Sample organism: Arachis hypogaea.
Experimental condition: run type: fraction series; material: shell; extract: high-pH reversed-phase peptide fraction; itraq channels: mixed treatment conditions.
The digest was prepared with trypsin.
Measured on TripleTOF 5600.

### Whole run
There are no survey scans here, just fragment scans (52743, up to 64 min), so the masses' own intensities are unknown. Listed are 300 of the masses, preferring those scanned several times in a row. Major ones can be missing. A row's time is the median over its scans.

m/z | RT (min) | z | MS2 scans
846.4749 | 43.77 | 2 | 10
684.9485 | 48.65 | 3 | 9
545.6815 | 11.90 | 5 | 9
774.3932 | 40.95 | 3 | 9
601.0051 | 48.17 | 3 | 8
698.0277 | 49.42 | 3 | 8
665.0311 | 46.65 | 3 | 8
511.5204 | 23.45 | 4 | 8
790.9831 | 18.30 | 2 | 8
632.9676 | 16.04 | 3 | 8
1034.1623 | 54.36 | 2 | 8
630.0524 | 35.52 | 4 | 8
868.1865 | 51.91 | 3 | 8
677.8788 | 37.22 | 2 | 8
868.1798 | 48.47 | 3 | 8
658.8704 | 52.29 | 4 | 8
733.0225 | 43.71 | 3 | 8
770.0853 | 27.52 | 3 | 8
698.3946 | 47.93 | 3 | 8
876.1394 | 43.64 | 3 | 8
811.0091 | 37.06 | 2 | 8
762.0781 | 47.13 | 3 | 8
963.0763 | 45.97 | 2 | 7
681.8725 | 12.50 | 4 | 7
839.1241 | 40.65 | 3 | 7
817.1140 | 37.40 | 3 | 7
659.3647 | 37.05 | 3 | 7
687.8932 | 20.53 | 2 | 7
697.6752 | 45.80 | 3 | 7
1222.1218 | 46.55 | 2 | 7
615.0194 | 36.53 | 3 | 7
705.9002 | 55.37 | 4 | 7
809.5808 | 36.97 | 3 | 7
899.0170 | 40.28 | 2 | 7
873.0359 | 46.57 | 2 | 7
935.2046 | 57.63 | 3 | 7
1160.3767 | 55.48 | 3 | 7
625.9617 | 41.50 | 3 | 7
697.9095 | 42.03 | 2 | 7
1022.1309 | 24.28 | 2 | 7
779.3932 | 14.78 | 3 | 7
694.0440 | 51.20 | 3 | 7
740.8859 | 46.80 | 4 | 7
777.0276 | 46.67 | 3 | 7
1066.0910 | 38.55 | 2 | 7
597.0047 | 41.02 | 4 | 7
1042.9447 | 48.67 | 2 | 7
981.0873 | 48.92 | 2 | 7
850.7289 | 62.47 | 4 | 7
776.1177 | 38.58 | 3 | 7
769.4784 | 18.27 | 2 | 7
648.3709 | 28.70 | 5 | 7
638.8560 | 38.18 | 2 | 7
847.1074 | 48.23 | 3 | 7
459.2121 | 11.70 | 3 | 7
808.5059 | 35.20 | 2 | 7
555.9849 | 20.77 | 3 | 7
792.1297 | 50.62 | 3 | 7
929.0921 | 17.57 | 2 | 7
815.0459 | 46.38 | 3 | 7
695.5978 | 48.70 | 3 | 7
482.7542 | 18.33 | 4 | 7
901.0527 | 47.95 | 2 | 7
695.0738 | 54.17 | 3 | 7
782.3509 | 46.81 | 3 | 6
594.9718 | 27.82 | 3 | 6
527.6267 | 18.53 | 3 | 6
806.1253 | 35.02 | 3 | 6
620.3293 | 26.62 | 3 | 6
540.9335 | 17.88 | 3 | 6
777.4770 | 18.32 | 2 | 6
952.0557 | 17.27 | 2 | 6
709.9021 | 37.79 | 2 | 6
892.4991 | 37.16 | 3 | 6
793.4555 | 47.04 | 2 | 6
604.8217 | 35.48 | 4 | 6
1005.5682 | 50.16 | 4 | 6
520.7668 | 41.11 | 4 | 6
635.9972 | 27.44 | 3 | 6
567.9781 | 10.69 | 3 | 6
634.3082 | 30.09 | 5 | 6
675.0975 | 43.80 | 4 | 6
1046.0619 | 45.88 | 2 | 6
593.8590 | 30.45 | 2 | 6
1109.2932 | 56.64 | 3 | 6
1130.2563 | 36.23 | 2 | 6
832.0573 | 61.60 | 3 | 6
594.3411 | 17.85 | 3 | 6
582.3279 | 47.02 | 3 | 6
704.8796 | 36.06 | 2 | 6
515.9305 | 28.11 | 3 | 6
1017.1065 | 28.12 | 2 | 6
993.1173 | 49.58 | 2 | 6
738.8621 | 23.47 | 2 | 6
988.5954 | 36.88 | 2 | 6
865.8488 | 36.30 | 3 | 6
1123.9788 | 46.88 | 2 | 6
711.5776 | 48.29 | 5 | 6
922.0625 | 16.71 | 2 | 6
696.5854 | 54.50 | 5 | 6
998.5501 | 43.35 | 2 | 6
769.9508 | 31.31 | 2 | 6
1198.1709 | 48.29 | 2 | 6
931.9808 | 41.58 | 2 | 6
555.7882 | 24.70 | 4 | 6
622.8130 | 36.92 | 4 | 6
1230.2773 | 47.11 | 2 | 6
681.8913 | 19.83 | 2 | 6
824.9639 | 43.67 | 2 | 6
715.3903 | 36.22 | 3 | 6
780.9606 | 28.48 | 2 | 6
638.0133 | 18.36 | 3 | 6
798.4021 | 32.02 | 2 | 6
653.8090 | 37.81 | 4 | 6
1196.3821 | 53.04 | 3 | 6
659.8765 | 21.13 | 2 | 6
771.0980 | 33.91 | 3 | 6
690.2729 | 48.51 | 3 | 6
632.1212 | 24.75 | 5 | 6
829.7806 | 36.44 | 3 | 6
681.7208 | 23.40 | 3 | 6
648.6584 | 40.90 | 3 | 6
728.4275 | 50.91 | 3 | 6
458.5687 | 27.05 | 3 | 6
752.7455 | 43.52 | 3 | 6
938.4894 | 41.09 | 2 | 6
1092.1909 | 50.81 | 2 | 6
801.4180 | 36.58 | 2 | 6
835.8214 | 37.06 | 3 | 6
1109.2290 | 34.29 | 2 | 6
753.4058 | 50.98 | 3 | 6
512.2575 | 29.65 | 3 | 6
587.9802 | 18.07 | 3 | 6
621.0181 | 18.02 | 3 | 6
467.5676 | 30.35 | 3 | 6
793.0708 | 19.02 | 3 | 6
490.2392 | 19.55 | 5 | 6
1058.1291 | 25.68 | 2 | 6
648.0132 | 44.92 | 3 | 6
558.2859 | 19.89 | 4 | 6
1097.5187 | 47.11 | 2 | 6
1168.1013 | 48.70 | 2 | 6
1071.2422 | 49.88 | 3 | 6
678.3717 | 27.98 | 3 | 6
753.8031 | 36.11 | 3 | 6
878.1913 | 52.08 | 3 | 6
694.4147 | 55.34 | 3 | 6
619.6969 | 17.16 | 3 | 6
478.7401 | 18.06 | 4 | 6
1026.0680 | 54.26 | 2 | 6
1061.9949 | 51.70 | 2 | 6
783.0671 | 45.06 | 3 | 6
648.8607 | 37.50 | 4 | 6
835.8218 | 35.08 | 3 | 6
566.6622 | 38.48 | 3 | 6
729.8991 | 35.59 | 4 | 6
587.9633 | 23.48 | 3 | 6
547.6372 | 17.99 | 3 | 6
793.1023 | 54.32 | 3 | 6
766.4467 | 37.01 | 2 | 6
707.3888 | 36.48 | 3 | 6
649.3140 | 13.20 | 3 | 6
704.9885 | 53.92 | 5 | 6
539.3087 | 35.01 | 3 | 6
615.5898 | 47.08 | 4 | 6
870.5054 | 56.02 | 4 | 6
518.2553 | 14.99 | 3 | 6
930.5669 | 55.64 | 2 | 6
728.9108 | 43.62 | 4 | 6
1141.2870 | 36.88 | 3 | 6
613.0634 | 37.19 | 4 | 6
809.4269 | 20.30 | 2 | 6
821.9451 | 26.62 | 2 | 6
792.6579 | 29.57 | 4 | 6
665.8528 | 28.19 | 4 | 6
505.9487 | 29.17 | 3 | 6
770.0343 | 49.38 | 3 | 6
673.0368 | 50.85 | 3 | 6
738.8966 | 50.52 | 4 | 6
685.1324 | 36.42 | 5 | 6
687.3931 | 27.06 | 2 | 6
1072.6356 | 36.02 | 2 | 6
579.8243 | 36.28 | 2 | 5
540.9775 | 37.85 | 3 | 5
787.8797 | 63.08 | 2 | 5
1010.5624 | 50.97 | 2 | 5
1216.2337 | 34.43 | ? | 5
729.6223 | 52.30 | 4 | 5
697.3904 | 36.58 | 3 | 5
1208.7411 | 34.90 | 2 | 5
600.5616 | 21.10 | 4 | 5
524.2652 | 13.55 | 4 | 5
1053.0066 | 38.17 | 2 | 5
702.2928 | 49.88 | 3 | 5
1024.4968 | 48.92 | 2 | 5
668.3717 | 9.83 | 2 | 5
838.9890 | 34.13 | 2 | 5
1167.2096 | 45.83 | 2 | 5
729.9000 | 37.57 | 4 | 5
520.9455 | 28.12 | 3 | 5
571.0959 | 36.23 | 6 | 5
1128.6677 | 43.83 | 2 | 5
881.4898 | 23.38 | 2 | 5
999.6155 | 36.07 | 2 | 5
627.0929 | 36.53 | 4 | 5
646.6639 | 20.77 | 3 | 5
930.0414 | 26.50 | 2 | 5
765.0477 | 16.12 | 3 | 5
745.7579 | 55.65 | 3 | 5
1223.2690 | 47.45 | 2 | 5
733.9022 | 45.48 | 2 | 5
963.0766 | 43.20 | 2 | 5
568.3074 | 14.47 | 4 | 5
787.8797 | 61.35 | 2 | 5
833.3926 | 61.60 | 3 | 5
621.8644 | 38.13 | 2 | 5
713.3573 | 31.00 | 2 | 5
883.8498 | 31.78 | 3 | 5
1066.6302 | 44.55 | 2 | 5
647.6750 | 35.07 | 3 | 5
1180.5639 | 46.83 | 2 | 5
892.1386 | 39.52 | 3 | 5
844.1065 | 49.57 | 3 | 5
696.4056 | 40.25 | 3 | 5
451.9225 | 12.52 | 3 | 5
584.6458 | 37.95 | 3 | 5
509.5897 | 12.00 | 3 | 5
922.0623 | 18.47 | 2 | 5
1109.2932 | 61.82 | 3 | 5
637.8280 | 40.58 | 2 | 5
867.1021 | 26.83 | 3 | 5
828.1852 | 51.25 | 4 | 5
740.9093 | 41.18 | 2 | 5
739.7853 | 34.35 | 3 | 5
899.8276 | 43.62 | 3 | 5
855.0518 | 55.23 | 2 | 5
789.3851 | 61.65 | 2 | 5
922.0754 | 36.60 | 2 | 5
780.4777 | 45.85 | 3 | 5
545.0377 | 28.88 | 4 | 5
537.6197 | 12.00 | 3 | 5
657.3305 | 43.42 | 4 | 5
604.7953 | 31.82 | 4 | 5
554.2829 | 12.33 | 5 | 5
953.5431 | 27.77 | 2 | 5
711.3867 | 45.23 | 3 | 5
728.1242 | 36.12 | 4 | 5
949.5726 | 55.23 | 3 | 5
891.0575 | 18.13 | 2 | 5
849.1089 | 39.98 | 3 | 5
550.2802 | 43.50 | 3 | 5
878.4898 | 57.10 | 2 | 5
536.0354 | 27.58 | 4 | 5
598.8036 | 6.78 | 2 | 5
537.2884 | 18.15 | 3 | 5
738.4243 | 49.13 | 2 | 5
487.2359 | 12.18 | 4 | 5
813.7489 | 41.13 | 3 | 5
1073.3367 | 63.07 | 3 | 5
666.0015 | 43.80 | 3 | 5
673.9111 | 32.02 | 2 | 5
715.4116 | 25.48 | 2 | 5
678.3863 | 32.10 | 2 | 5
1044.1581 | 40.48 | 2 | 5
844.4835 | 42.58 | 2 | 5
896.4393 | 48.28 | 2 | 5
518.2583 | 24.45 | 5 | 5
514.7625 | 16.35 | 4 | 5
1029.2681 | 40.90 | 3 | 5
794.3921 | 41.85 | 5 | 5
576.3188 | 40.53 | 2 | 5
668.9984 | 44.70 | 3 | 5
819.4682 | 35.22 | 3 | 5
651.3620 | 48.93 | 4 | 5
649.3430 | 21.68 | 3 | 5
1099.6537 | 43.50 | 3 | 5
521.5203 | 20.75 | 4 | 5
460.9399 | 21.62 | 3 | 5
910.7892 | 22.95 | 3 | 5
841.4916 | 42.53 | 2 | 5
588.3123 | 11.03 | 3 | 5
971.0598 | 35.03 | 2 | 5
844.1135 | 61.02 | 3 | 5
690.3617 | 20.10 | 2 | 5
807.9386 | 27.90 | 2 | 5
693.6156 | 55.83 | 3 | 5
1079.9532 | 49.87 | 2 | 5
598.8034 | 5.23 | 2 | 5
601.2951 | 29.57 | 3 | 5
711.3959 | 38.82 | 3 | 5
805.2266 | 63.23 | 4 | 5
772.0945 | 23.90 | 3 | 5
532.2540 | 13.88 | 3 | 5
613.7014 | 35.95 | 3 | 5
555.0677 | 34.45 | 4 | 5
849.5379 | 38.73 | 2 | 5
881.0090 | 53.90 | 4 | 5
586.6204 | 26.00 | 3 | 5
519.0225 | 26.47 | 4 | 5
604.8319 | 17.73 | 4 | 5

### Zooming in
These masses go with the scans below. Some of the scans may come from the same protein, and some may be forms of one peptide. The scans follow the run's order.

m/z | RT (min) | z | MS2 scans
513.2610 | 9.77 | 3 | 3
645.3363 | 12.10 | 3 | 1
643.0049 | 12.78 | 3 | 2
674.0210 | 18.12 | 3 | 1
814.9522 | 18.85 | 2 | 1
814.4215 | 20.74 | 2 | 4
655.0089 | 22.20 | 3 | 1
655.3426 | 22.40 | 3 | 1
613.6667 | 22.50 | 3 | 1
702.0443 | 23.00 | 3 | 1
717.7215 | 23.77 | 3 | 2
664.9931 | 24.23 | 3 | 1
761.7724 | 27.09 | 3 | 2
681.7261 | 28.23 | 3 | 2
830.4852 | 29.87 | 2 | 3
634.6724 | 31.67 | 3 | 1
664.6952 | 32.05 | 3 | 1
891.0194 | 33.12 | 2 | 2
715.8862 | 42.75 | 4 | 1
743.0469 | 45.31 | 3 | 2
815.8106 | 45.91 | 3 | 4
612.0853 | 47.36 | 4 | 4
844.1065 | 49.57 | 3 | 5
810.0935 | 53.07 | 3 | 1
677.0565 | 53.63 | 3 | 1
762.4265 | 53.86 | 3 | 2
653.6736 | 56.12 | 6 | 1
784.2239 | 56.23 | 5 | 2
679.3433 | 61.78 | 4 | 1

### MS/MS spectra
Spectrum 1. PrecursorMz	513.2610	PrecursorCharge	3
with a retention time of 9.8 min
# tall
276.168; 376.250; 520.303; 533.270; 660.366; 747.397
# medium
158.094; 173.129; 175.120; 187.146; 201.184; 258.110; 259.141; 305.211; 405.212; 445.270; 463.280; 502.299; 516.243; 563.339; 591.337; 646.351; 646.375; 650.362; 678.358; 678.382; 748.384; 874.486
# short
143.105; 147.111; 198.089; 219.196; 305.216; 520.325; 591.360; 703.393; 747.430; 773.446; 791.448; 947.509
Best hit: no confident match

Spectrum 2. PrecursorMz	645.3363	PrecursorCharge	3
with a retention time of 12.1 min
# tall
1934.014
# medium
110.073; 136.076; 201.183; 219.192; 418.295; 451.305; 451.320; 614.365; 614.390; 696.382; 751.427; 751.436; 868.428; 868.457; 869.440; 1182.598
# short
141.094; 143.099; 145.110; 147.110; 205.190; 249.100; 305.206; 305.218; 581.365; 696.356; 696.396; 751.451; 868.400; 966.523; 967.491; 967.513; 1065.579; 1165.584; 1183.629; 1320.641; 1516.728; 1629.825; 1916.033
Best hit: (itraq8)-LYDGDVSQHYK(itraq8) via the M+1 peak
Confidence: 70%
Also possible: (itraq8)-LYDGDVSQ(deam)HYK(itraq8) (20%)
Annotated peaks, taking the likeliest candidate: 451.320 is y1+ | 614.390 is y2+ | 751.436 is y3+ | 966.523 is y5+ | 1065.579 is y6+ | 418.295 is b1+ | 581.365 is b2+ | 696.382 is b3+ | 868.428 is b5+ | 967.513 is b6+ | 1182.598 is b8+ | 1165.584 is b8-NH3+ | 110.073 is immonium H | 136.076 is immonium Y

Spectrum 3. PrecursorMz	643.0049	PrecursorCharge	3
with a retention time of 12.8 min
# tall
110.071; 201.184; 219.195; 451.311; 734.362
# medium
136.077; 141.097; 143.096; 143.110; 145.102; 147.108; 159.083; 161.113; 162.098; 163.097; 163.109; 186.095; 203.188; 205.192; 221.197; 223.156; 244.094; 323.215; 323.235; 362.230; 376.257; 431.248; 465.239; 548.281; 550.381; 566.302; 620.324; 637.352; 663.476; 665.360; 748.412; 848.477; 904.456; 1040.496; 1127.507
Best hit: (itraq8)-C(cam)TVEMDSHLVK(itraq8)
Confidence: 99%
Also possible: n/a
Annotated peaks: 451.311 is y1+ | 550.381 is y2+ | 663.476 is y3+ | 465.239 is b1+ | 566.302 is b2+ | 665.360 is b3+ | 1127.507 is b7+ | 548.281 is b2-H2O+ | 637.352 is a3+ | 110.071 is immonium H

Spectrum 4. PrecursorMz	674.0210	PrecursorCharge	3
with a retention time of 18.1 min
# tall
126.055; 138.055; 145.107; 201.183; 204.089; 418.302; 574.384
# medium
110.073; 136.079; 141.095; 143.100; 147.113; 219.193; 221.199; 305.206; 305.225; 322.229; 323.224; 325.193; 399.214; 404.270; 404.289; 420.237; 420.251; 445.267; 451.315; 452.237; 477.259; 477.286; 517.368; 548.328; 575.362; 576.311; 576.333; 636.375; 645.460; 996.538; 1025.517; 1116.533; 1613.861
Best hit: (itraq8)-VFMEVDTDRDGK(itraq8)
Confidence: 90%
Also possible: n/a
Annotated peaks: 451.315 is y1+ | 404.289 is b1+ | 1025.517 is b6+

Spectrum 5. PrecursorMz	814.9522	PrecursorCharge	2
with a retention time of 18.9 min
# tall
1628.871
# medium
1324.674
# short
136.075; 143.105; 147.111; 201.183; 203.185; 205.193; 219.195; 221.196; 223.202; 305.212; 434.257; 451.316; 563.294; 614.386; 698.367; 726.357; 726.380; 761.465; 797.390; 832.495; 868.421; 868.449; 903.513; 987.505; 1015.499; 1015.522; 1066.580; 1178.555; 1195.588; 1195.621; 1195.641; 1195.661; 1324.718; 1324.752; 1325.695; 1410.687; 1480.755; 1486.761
Best hit: (itraq8)-EEYAAFYK(itraq8)
Confidence: 99%
Also possible: n/a
Annotated peaks: 451.316 is y1+ | 614.386 is y2+ | 832.495 is y4+ | 903.513 is y5+ | 1066.580 is y6+ | 1195.621 is y7+ | 434.257 is b1+ | 563.294 is b2+ | 726.357 is b3+ | 797.390 is b4+ | 868.449 is b5+ | 1015.499 is b6+ | 1178.555 is b7+ | 698.367 is a3+ | 987.505 is a6+ | 1628.871 is precursor+ | 136.075 is immonium Y | 305.212 is intact tag

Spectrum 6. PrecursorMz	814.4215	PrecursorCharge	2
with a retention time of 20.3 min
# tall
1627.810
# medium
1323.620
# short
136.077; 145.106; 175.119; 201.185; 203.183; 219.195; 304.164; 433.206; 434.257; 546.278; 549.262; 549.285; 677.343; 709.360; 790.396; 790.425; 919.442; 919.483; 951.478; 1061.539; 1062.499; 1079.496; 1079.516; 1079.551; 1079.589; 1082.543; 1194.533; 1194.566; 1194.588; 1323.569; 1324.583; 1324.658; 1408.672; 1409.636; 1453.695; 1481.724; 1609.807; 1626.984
Best hit: (itraq8)-EDQLEYLEER
Confidence: 99%
Also possible: n/a
Annotated peaks: 175.119 is y1+ | 304.164 is y2+ | 433.206 is y3+ | 546.278 is y4+ | 709.360 is y5+ | 951.478 is y7+ | 1079.551 is y8+ | 1194.566 is y9+ | 434.257 is b1+ | 549.285 is b2+ | 677.343 is b3+ | 790.425 is b4+ | 919.483 is b5+ | 1082.543 is b6+ | 1324.658 is b8+ | 1453.695 is b9+ | 1061.539 is y8-H2O+ | 1062.499 is y8-NH3+ | 1627.810 is precursor+ | 136.077 is immonium Y

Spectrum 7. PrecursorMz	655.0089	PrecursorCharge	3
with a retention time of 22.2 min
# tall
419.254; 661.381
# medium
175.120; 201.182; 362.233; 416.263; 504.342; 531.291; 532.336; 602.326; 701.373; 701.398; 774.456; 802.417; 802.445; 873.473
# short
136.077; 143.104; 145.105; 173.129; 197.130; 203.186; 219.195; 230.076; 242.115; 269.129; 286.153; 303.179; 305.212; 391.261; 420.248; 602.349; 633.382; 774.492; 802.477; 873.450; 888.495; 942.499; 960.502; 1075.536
Best hit: (itraq8)-GGIELNDSATVADLQR
Confidence: 99%
Also possible: n/a
Annotated peaks: 175.120 is y1+ | 303.179 is y2+ | 416.263 is y3+ | 531.291 is y4+ | 602.326 is y5+ | 701.398 is y6+ | 802.445 is y7+ | 873.473 is y8+ | 960.502 is y9+ | 1075.536 is y10+ | 362.233 is b1+ | 419.254 is b2+ | 532.336 is b3+ | 661.381 is b4+ | 774.456 is b5+ | 888.495 is b6+ | 286.153 is y2-NH3+ | 942.499 is y9-H2O+ | 391.261 is a2+ | 504.342 is a3+ | 633.382 is a4+ | 230.076 is internal-ND | 305.212 is intact tag

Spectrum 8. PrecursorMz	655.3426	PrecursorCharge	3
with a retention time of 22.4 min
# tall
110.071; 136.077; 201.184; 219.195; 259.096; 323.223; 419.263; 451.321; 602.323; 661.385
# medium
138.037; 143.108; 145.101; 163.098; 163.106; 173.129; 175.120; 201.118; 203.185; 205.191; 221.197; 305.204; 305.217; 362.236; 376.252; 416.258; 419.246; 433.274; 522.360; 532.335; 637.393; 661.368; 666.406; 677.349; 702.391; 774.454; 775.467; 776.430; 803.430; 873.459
Best hit: (itraq8)-GGIELN(deam)DSATVADLQR
Confidence: 45%
Also possible: (itraq8)-GGIELNDSATVADLQR via the M+1 peak (25%); (itraq8)-GGIELNDSATVADLQ(deam)R (5%)
Annotated peaks, taking the likeliest candidate: 175.120 is y1+ | 416.258 is y3+ | 602.323 is y5+ | 362.236 is b1+ | 419.263 is b2+ | 532.335 is b3+ | 661.385 is b4+ | 774.454 is b5+

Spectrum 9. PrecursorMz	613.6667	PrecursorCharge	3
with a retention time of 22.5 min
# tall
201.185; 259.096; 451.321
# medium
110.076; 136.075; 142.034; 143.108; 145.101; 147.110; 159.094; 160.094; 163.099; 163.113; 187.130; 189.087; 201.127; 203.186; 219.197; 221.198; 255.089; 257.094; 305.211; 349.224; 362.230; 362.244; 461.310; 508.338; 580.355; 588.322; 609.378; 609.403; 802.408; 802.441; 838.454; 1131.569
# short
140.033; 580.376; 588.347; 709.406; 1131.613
Best hit: (itraq8)-GPEVDLSEVTGK(itraq8)
Confidence: 99%
Also possible: n/a
Annotated peaks: 508.338 is y2+ | 609.378 is y3+ | 362.230 is b1+ | 588.322 is b3+ | 802.408 is b5+ | 1131.569 is b8+ | 305.211 is intact tag

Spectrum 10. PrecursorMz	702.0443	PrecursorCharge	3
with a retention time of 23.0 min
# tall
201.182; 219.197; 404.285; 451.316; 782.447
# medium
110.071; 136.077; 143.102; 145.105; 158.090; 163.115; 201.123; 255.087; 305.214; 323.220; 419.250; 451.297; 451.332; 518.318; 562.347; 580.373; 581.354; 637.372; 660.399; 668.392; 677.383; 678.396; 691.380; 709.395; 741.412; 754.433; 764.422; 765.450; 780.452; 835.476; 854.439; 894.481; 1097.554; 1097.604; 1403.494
Best hit: (itraq8)-VYTNLSDLNAEEK(itraq8)
Confidence: 95%
Also possible: n/a
Annotated peaks: 451.316 is y1+ | 709.395 is y3+ | 780.452 is y4+ | 894.481 is y5+ | 404.285 is b1+ | 668.392 is b3+ | 782.447 is b4+ | 562.347 is y2-H2O+ | 691.380 is y3-H2O+ | 764.422 is b4-H2O+ | 136.077 is immonium Y | 305.214 is intact tag

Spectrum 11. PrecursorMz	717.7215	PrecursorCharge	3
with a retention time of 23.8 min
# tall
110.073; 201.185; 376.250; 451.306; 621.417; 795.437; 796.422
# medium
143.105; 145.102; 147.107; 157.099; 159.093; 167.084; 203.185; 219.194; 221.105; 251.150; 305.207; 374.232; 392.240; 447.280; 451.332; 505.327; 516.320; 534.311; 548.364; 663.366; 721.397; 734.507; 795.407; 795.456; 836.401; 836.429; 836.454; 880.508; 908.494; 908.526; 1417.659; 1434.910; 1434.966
Best hit: (itraq8)-SLTN(deam)DWEEHLAVK(itraq8)
Confidence: 98%
Also possible: n/a
Annotated peaks: 621.417 is y3+ | 734.507 is y4+ | 392.240 is b1+ | 505.327 is b2+ | 721.397 is b4+ | 836.429 is b5+ | 1417.659 is b9+ | 110.073 is immonium H | 159.093 is immonium W

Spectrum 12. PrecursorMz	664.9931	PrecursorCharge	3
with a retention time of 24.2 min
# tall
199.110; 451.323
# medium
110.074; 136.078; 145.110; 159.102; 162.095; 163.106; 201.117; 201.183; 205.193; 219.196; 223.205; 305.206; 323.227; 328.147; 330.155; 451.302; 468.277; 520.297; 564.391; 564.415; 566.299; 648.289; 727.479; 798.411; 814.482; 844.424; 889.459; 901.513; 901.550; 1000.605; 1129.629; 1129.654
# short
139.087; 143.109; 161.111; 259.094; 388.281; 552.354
Best hit: (itraq8)-M(ox)DFIPGVDGPSEGVPR
Confidence: 60%
Also possible: n/a
Annotated peaks: 798.411 is y8+

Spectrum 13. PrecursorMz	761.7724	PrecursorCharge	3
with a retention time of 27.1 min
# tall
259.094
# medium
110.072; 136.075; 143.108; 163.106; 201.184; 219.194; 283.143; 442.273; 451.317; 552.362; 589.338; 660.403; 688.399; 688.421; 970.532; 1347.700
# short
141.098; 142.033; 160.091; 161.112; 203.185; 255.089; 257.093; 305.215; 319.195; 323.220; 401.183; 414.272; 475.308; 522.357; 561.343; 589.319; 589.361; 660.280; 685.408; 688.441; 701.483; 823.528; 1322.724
Best hit: (itraq8)-HFVPGQYVDITGITK(itraq8)
Confidence: 99%
Also possible: n/a
Annotated peaks: 451.317 is y1+ | 552.362 is y2+ | 823.528 is y5+ | 442.273 is b1+ | 589.338 is b2+ | 688.399 is b3+ | 970.532 is b6+ | 1347.700 is b9+ | 414.272 is a1+ | 561.343 is a2+ | 660.403 is a3+ | 110.072 is immonium H | 136.075 is immonium Y

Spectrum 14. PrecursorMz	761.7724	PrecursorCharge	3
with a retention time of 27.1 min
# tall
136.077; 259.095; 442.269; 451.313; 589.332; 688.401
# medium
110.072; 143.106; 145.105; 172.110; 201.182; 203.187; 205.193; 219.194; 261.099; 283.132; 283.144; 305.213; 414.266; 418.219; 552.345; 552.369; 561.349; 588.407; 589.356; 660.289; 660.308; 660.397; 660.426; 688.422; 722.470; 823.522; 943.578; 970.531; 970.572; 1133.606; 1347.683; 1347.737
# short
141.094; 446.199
Same precursor as scan 13 and at about the same time. The peaks in common include scan 13's b1+, b2+, b3+, b6+, b9+, y1+, y2+ and y5+.
Best hit: (itraq8)-HFVPGQYVDITGITK(itraq8)
Confidence: 99%
Also possible: n/a
Annotated peaks: 451.313 is y1+ | 552.369 is y2+ | 722.470 is y4+ | 823.522 is y5+ | 442.269 is b1+ | 589.332 is b2+ | 688.401 is b3+ | 970.531 is b6+ | 1133.606 is b7+ | 1347.683 is b9+ | 414.266 is a1+ | 561.349 is a2+ | 660.426 is a3+ | 446.199 is internal-PGQY | 660.289 is internal-PGQYVD | 110.072 is immonium H | 136.077 is immonium Y

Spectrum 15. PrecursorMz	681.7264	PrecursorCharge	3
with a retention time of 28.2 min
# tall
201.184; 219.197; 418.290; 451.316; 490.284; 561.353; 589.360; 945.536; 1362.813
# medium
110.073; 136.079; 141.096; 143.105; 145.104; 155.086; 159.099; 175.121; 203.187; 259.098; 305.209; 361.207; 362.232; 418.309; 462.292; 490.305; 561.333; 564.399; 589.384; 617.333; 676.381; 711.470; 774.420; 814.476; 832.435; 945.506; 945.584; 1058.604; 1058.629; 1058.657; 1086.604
Best hit: (itraq8)-GQVPGATGNFVFIK(itraq8)
Confidence: 99%
Also possible: n/a
Annotated peaks: 451.316 is y1+ | 564.399 is y2+ | 711.470 is y3+ | 362.232 is b1+ | 490.284 is b2+ | 589.360 is b3+ | 814.476 is b6+ | 462.292 is a2+ | 305.209 is intact tag

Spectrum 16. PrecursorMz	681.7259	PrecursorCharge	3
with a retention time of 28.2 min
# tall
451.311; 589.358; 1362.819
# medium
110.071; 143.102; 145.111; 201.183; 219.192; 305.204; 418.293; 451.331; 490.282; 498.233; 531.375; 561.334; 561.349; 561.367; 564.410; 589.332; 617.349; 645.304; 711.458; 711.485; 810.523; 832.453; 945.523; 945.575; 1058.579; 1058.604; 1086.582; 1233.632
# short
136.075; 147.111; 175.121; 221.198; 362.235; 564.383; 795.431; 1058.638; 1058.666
The same precursor as scan 15 and at about the same time. The peaks in common include scan 15's b1+, b2+, b3+, y1+, y2+ and y3+.
Best hit: (itraq8)-GQVPGATGNFVFIK(itraq8)
Confidence: 99%
Also possible: n/a
Annotated peaks: 451.311 is y1+ | 564.410 is y2+ | 711.458 is y3+ | 810.523 is y4+ | 362.235 is b1+ | 490.282 is b2+ | 589.358 is b3+ | 1086.582 is b9+ | 1233.632 is b10+ | 832.453 is y13-H2O++ | 561.367 is a3+ | 1058.579 is a9+

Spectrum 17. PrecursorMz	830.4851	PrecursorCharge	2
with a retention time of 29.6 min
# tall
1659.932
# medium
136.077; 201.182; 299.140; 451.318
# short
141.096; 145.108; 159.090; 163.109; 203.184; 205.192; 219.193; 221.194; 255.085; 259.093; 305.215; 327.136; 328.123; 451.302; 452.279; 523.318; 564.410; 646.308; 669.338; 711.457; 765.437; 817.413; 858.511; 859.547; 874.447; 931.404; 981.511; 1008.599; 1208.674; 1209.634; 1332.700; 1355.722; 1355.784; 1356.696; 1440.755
Best hit: (itraq8)-FAELSEIDK(itraq8)
Confidence: 99%
Also possible: n/a
Annotated peaks: 451.318 is y1+ | 1008.599 is y6+ | 1208.674 is y8+ | 452.279 is b1+ | 523.318 is b2+ | 765.437 is b4+ | 981.511 is b6+ | 1209.634 is b8+ | 1659.932 is precursor+ | 305.215 is intact tag

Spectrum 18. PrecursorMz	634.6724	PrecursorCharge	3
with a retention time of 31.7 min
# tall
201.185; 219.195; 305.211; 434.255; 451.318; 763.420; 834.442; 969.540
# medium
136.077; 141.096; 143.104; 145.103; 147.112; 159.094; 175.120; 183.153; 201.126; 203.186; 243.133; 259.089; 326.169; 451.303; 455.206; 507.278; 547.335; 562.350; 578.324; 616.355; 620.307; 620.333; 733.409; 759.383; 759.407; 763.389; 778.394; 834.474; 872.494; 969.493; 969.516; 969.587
Best hit: (itraq8)-EISEAVPIDEVAGIR
Confidence: 99%
Also possible: n/a
Annotated peaks: 175.120 is y1+ | 759.407 is y7+ | 872.494 is y8+ | 969.540 is y9+ | 434.255 is b1+ | 547.335 is b2+ | 763.420 is b4+ | 834.442 is b5+ | 616.355 is b3-H2O+ | 326.169 is internal-PID | 305.211 is intact tag

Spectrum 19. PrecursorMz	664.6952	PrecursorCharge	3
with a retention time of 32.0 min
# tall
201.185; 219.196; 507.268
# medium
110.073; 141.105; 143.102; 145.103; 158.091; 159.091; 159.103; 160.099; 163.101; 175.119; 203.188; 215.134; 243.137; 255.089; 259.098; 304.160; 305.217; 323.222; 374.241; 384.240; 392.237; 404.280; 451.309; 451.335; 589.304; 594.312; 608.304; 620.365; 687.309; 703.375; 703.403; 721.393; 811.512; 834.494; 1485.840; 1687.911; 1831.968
Best hit: (itraq8)-SDITLIELVDERER
Confidence: 99%
Also possible: n/a
Annotated peaks: 175.119 is y1+ | 304.160 is y2+ | 589.304 is y4+ | 1485.840 is y12+ | 392.237 is b1+ | 507.268 is b2+ | 620.365 is b3+ | 721.393 is b4+ | 834.494 is b5+ | 158.091 is y1-NH3+ | 687.309 is y5-NH3+ | 703.403 is b4-H2O+

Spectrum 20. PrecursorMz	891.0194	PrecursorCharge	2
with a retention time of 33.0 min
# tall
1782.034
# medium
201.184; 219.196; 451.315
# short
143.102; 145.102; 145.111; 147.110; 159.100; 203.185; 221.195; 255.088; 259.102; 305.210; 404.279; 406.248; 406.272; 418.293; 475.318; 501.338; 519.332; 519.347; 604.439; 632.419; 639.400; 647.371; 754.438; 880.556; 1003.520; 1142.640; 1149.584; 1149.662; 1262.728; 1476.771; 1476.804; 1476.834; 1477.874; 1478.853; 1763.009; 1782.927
Best hit: (itraq8)-TLIFTFDSTK(itraq8)
Confidence: 99%
Also possible: n/a
Annotated peaks: 451.315 is y1+ | 639.400 is y3+ | 754.438 is y4+ | 519.347 is b2+ | 632.419 is b3+ | 880.556 is b5+ | 1142.640 is b7+ | 501.338 is b2-H2O+ | 604.439 is a3+

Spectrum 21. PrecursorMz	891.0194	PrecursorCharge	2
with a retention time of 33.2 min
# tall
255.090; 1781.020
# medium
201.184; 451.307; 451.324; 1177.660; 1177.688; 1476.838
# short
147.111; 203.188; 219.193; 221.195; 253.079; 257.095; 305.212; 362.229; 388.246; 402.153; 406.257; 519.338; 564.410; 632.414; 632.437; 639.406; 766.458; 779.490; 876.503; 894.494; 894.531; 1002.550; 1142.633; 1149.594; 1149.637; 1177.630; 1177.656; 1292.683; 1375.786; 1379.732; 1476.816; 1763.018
The same precursor as scan 20 and at about the same time. The peaks in common include that scan's b2+, b7+, y1+ and y3+.
Best hit: (itraq8)-TLIFTFDSTK(itraq8)
Confidence: 99%
Also possible: n/a
Annotated peaks: 451.324 is y1+ | 639.406 is y3+ | 1002.550 is y6+ | 1149.594 is y7+ | 1375.786 is y9+ | 406.257 is b1+ | 519.338 is b2+ | 632.437 is b3+ | 779.490 is b4+ | 1142.633 is b7+ | 1781.020 is precursor+ | 305.212 is intact tag

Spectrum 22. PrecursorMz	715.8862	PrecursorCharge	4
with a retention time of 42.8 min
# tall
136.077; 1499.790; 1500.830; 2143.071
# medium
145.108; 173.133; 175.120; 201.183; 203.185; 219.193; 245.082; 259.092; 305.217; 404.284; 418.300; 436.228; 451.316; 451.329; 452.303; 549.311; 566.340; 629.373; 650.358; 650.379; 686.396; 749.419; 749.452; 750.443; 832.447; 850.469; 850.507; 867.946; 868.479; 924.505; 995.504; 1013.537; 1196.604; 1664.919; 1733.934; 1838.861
Best hit: (itraq8)-K(itraq8)LYEDNEYALYTVTLFNR
Confidence: 99%
Also possible: n/a
Annotated peaks: 175.120 is y1+ | 436.228 is y3+ | 549.311 is y4+ | 650.358 is y5+ | 749.419 is y6+ | 850.469 is y7+ | 1013.537 is y8+ | 629.373 is b5++ | 686.396 is b6++ | 1500.830 is b7+ | 832.447 is b8++ | 867.946 is b9++ | 924.505 is b10++ | 136.077 is immonium Y

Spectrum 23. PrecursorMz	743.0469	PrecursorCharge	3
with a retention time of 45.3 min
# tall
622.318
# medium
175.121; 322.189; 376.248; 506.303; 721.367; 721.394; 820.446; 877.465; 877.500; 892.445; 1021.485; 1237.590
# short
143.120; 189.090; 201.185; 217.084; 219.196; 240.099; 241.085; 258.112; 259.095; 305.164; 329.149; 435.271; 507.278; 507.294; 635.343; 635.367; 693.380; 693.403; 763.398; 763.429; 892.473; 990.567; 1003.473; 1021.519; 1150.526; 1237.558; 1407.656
Best hit: (itraq8)-AMDVVGISEEEQEAIFR
Confidence: 99%
Also possible: n/a
Annotated peaks: 175.121 is y1+ | 322.189 is y2+ | 435.271 is y3+ | 506.303 is y4+ | 635.343 is y5+ | 763.398 is y6+ | 892.445 is y7+ | 1021.485 is y8+ | 1150.526 is y9+ | 1237.558 is y10+ | 1407.656 is y12+ | 376.248 is b1+ | 507.294 is b2+ | 622.318 is b3+ | 721.394 is b4+ | 820.446 is b5+ | 877.465 is b6+ | 990.567 is b7+ | 305.164 is y2-NH3+ | 1003.473 is y8-H2O+ | 693.380 is a4+

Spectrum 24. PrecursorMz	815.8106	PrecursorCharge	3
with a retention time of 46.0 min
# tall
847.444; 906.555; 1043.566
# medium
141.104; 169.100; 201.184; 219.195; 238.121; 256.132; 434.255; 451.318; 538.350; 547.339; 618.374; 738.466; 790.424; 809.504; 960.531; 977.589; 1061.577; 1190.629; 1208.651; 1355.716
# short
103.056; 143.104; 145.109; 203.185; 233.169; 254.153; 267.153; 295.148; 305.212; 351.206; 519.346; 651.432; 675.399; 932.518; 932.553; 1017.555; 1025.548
Best hit: (itraq8)-EIAGDGLTFFIAPASISK(itraq8)
Confidence: 99%
Also possible: n/a
Annotated peaks: 451.318 is y1+ | 538.350 is y2+ | 651.432 is y3+ | 738.466 is y4+ | 809.504 is y5+ | 906.555 is y6+ | 977.589 is y7+ | 434.255 is b1+ | 547.339 is b2+ | 618.374 is b3+ | 675.399 is b4+ | 790.424 is b5+ | 847.444 is b6+ | 960.531 is b7+ | 1061.577 is b8+ | 1208.651 is b9+ | 1355.716 is b10+ | 1043.566 is b8-H2O+ | 1190.629 is b9-H2O+ | 519.346 is a2+ | 305.212 is intact tag

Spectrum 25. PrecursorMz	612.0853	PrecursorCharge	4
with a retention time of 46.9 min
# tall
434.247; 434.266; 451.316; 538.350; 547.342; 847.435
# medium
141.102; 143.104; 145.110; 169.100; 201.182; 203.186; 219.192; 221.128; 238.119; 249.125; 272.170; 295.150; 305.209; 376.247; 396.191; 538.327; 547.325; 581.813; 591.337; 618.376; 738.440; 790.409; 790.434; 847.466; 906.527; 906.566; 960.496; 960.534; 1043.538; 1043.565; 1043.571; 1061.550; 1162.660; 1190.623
The same neutral mass as scan 24, at another charge. The peaks in common include that scan's b2+, b3+, b5+, b6+, b7+, y1+, y2+ and y6+.
Best hit: (itraq8)-EIAGDGLTFFIAPASISK(itraq8)
Confidence: 99%
Also possible: n/a
Annotated peaks: 451.316 is y1+ | 538.350 is y2+ | 906.566 is y6+ | 434.247 is b1+ | 547.342 is b2+ | 618.376 is b3+ | 790.434 is b5+ | 847.435 is b6+ | 960.534 is b7+ | 1043.565 is b8-H2O+ | 1190.623 is b9-H2O+ | 221.128 is internal-TF-CO | 249.125 is internal-TF | 396.191 is internal-TFF

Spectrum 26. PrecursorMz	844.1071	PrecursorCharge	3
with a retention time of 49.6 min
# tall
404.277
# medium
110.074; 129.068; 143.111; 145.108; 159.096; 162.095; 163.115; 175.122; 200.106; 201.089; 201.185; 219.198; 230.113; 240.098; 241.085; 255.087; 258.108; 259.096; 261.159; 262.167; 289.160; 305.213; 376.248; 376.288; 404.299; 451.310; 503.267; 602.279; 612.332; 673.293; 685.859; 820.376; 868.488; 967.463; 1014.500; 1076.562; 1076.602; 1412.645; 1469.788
Best hit: (itraq8)-VPYGFHAFFVTEDQLQEQA
Confidence: 90%
Also possible: n/a
Annotated peaks: 404.277 is b1+ | 868.488 is b5+ | 503.267 is b6++ | 1076.602 is b7+ | 612.332 is b8++ | 685.859 is b9++ | 1469.788 is b10+ | 201.089 is y2-NH3+ | 376.288 is a1+ | 110.074 is immonium H | 305.213 is intact tag

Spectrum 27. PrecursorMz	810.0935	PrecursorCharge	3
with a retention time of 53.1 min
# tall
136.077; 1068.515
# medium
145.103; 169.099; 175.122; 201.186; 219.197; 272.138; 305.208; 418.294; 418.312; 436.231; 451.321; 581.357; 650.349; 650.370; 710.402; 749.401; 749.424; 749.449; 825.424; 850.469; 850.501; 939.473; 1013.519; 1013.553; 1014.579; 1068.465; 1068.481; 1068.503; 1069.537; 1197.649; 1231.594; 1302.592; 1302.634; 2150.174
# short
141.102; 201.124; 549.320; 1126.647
Against scan 22, this peptide measures about 432.26 Da lighter. Recurring here: that scan's y1+, y3+, y4+, y5+, y6+, y7+ and y8+.
Best hit: (itraq8)-LYEDNEYALYTVTLFNR
Confidence: 99%
Also possible: n/a
Annotated peaks: 175.122 is y1+ | 436.231 is y3+ | 549.320 is y4+ | 650.370 is y5+ | 749.424 is y6+ | 850.469 is y7+ | 1013.553 is y8+ | 1126.647 is y9+ | 1197.649 is y10+ | 418.294 is b1+ | 581.357 is b2+ | 710.402 is b3+ | 825.424 is b4+ | 939.473 is b5+ | 1068.515 is b6+ | 1231.594 is b7+ | 1302.634 is b8+ | 272.138 is y2-NH3+ | 201.124 is internal-TV | 136.077 is immonium Y

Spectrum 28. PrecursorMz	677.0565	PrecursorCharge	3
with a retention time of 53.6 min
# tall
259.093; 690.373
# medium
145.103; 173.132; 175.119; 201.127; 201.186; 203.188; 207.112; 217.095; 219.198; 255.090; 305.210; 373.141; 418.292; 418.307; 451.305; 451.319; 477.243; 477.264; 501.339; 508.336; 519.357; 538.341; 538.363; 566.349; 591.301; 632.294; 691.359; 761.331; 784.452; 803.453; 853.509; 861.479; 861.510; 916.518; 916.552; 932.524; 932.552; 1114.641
Best hit: (itraq8)-ITVQDAISLFEGK(itraq8)
Confidence: 99%
Also possible: n/a
Annotated peaks: 451.319 is y1+ | 508.336 is y2+ | 784.452 is y4+ | 418.292 is b1+ | 861.510 is b5+ | 932.524 is b6+ | 501.339 is b2-H2O+ | 1114.641 is b8-H2O+ | 305.210 is intact tag

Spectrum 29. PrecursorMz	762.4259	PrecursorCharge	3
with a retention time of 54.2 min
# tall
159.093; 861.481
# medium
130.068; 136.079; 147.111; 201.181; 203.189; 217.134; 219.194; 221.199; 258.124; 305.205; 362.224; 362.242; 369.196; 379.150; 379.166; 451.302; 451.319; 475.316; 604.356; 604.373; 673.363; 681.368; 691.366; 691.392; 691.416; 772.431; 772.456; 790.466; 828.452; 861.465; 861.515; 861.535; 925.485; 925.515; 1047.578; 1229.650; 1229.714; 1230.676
Best hit: (itraq8)-GLESVAWLSLPFN(deam)DK(itraq8)
Confidence: 90%
Also possible: n/a
Annotated peaks: 451.319 is y1+ | 681.368 is y3+ | 828.452 is y4+ | 925.485 is y5+ | 475.316 is b2+ | 604.356 is b3+ | 691.392 is b4+ | 790.466 is b5+ | 861.515 is b6+ | 1047.578 is b7+ | 772.456 is b5-H2O+ | 258.124 is internal-AW | 159.093 is immonium W

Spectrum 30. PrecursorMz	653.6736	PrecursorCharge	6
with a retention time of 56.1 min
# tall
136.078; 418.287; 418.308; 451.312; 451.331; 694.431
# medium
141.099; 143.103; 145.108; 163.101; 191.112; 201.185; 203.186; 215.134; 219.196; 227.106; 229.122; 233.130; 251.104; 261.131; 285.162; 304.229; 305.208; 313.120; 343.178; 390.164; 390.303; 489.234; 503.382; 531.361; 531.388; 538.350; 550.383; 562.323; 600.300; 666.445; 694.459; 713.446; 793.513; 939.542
Best hit: (itraq8)-LLYVTSSYGSDIPYEVSSSVELNGLPEYVK(itraq8)
Confidence: 60%
Also possible: n/a
Annotated peaks: 451.312 is y1+ | 550.383 is y2+ | 713.446 is y3+ | 939.542 is y5+ | 531.388 is b2+ | 694.431 is b3+ | 793.513 is b4+ | 390.303 is a1+ | 503.382 is a2+ | 666.445 is a3+ | 390.164 is internal-PYE | 489.234 is internal-DIPY | 136.078 is immonium Y

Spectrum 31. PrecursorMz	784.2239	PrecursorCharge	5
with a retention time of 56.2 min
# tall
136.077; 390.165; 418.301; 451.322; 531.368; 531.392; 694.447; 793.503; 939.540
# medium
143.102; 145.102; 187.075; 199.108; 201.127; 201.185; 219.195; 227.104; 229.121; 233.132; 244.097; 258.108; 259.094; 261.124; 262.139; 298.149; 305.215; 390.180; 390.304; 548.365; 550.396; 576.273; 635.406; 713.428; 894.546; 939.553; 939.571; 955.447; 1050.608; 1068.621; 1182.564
Best hit: (itraq8)-LLYVTSSYGSDIPYEVSSSVELNGLPEYVK(itraq8)
Confidence: 90%
Also possible: n/a
Annotated peaks: 451.322 is y1+ | 550.396 is y2+ | 939.540 is y5+ | 418.301 is b1+ | 694.447 is b3+ | 793.503 is b4+ | 894.546 is b5+ | 1068.621 is b7+ | 1050.608 is b7-H2O+ | 390.304 is a1+ | 390.165 is internal-PYE | 136.077 is immonium Y | 305.215 is intact tag

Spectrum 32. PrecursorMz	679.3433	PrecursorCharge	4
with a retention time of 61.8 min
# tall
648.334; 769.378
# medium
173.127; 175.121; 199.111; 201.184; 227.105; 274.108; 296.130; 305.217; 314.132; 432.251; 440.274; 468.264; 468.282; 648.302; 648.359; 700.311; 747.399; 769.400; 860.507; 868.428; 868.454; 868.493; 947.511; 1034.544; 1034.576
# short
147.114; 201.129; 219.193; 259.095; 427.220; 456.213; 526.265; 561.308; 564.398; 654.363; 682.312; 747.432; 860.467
Best hit: (itraq8)-YWDVPESISADLSSLVSESGIR
Confidence: 99%
Also possible: n/a
Annotated peaks: 175.121 is y1+ | 432.251 is y4+ | 561.308 is y5+ | 648.334 is y6+ | 747.399 is y7+ | 860.467 is y8+ | 947.511 is y9+ | 1034.544 is y10+ | 468.282 is b1+ | 654.363 is b2+ | 769.378 is b3+ | 868.454 is b4+ | 440.274 is a1+ | 227.105 is internal-PE | 427.220 is internal-PESI

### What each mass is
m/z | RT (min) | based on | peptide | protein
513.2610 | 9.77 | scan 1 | unknown | -
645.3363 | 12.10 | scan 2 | (itraq8)-LYDGDVSQHYK(itraq8) via the M+1 peak (uncertain) | Bet v I/Major latex protein domain-containing protein (A0A445BZ50)
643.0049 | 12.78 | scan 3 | (itraq8)-C(cam)TVEMDSHLVK(itraq8) | a variant or close relative of Bet v I/Major latex protein domain-containing protein (A0A445BZ50)
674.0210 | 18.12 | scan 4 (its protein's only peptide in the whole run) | (itraq8)-VFMEVDTDRDGK(itraq8) | Uncharacterized protein (A0A445BRQ3) (rests on one peptide)
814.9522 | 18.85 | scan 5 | (itraq8)-EEYAAFYK(itraq8) | Histidine kinase/HSP90-like ATPase domain-containing protein (A0A445C2X2)
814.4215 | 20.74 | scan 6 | (itraq8)-EDQLEYLEER | Histidine kinase/HSP90-like ATPase domain-containing protein (A0A445C2X2)
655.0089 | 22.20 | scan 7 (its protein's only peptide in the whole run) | (itraq8)-GGIELNDSATVADLQR | 3-oxo-5-alpha-steroid 4-dehydrogenase C-terminal domain-containing protein (A0A444YEB7) (rests on one peptide)
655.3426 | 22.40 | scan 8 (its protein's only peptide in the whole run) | (itraq8)-GGIELN(deam)DSATVADLQR (only a guess) | 3-oxo-5-alpha-steroid 4-dehydrogenase C-terminal domain-containing protein (A0A444YEB7), if the peptide is right (rests on one peptide)
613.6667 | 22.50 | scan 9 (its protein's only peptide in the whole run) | (itraq8)-GPEVDLSEVTGK(itraq8) | Signal recognition particle 9 kDa protein (A0A445EFE7) (rests on one peptide)
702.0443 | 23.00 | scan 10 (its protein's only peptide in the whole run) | (itraq8)-VYTNLSDLNAEEK(itraq8) | G-patch domain-containing protein (A0A444XDN8) (rests on one peptide)
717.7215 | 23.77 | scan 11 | (itraq8)-SLTN(deam)DWEEHLAVK(itraq8) | a variant or close relative of Histidine kinase/HSP90-like ATPase domain-containing protein (A0A445C2X2)
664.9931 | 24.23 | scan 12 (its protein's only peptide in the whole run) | (itraq8)-M(ox)DFIPGVDGPSEGVPR (uncertain) | UDP-glucuronate decarboxylase (A0A445E4X9), if the peptide is right (rests on one peptide)
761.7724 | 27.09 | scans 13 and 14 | (itraq8)-HFVPGQYVDITGITK(itraq8) | Large ribosomal subunit protein uL3m (A0A445C2R6)
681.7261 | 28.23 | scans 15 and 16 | (itraq8)-GQVPGATGNFVFIK(itraq8) | Large ribosomal subunit protein uL3m (A0A445C2R6)
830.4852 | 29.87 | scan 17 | (itraq8)-FAELSEIDK(itraq8) | protein-disulfide reductase (A0A445DPK4)
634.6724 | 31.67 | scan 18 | (itraq8)-EISEAVPIDEVAGIR | NADP-dependent oxidoreductase domain-containing protein (A0A445CNX1)
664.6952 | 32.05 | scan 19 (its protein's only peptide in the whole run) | (itraq8)-SDITLIELVDERER | Alpha-taxilin (A0A444XSU0) (rests on one peptide)
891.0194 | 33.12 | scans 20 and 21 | (itraq8)-TLIFTFDSTK(itraq8) | carotenoid 9,10-dioxygenase (A0A444XYY6)
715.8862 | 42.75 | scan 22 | (itraq8)-K(itraq8)LYEDNEYALYTVTLFNR | V-type proton ATPase subunit C (A0A444YS81)
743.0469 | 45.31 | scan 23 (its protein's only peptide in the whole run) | (itraq8)-AMDVVGISEEEQEAIFR | Uncharacterized protein (A0A444WN32) (rests on one peptide)
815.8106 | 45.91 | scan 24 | (itraq8)-EIAGDGLTFFIAPASISK(itraq8) | Agglutinin (A0A444XSM6)
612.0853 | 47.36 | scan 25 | (itraq8)-EIAGDGLTFFIAPASISK(itraq8) | Agglutinin (A0A444XSM6)
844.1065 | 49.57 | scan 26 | (itraq8)-VPYGFHAFFVTEDQLQEQA | carotenoid 9,10-dioxygenase (A0A444XYY6)
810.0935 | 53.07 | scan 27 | (itraq8)-LYEDNEYALYTVTLFNR | V-type proton ATPase subunit C (A0A444YS81)
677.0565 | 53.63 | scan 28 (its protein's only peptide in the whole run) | (itraq8)-ITVQDAISLFEGK(itraq8) | COP1-interacting protein (A0A444X4M2) (rests on one peptide)
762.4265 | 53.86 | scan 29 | (itraq8)-GLESVAWLSLPFN(deam)DK(itraq8) | protein-disulfide reductase (A0A445DPK4)
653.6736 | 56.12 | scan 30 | (itraq8)-LLYVTSSYGSDIPYEVSSSVELNGLPEYVK(itraq8) (uncertain) | Agglutinin (A0A444XSM6), if the peptide is right
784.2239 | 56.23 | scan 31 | (itraq8)-LLYVTSSYGSDIPYEVSSSVELNGLPEYVK(itraq8) | Agglutinin (A0A444XSM6)
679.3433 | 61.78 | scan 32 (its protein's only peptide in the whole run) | (itraq8)-YWDVPESISADLSSLVSESGIR | Protein TRIGALACTOSYLDIACYLGLYCEROL 4, chloroplastic (A0A445BM58) (rests on one peptide)

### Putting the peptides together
- Scans 2 and 3: 2 peptides of Bet v I/Major latex protein domain-containing protein (Ahy_A08g040421, A0A445BZ50) or of its close relatives.
- Scans 5, 6 and 11: 3 peptides of Histidine kinase/HSP90-like ATPase domain-containing protein (Ahy_A07g031110, A0A445C2X2) or of its close relatives.
- Scans 13, 14, 15 and 16: 2 peptides of Large ribosomal subunit protein uL3m (Ahy_A07g031051, A0A445C2R6). These scans cover residues 160-174 and 251-264 of its 309 residues.
- Scans 17 and 29: 2 peptides of protein-disulfide reductase (Ahy_A03g011098, A0A445DPK4). These scans cover residues 250-264 and 314-322 of its 556 residues.
- Scans 20, 21 and 26: 2 peptides of carotenoid 9,10-dioxygenase (Ahy_B08g089822, A0A444XYY6). These scans cover residues 276-285 and 415-433 of its 433 residues.
- Scans 22 and 27: 2 peptides of V-type proton ATPase subunit C (Ahy_B06g084560, A0A444YS81). These scans cover residues 223-240 of its 407 residues.
- Scans 24, 25 and 31: 2 peptides of Agglutinin (Ahy_B09g099017, A0A444XSM6). These scans cover residues 113-130 and 218-247 of its 302 residues. Scan 30 may belong here too.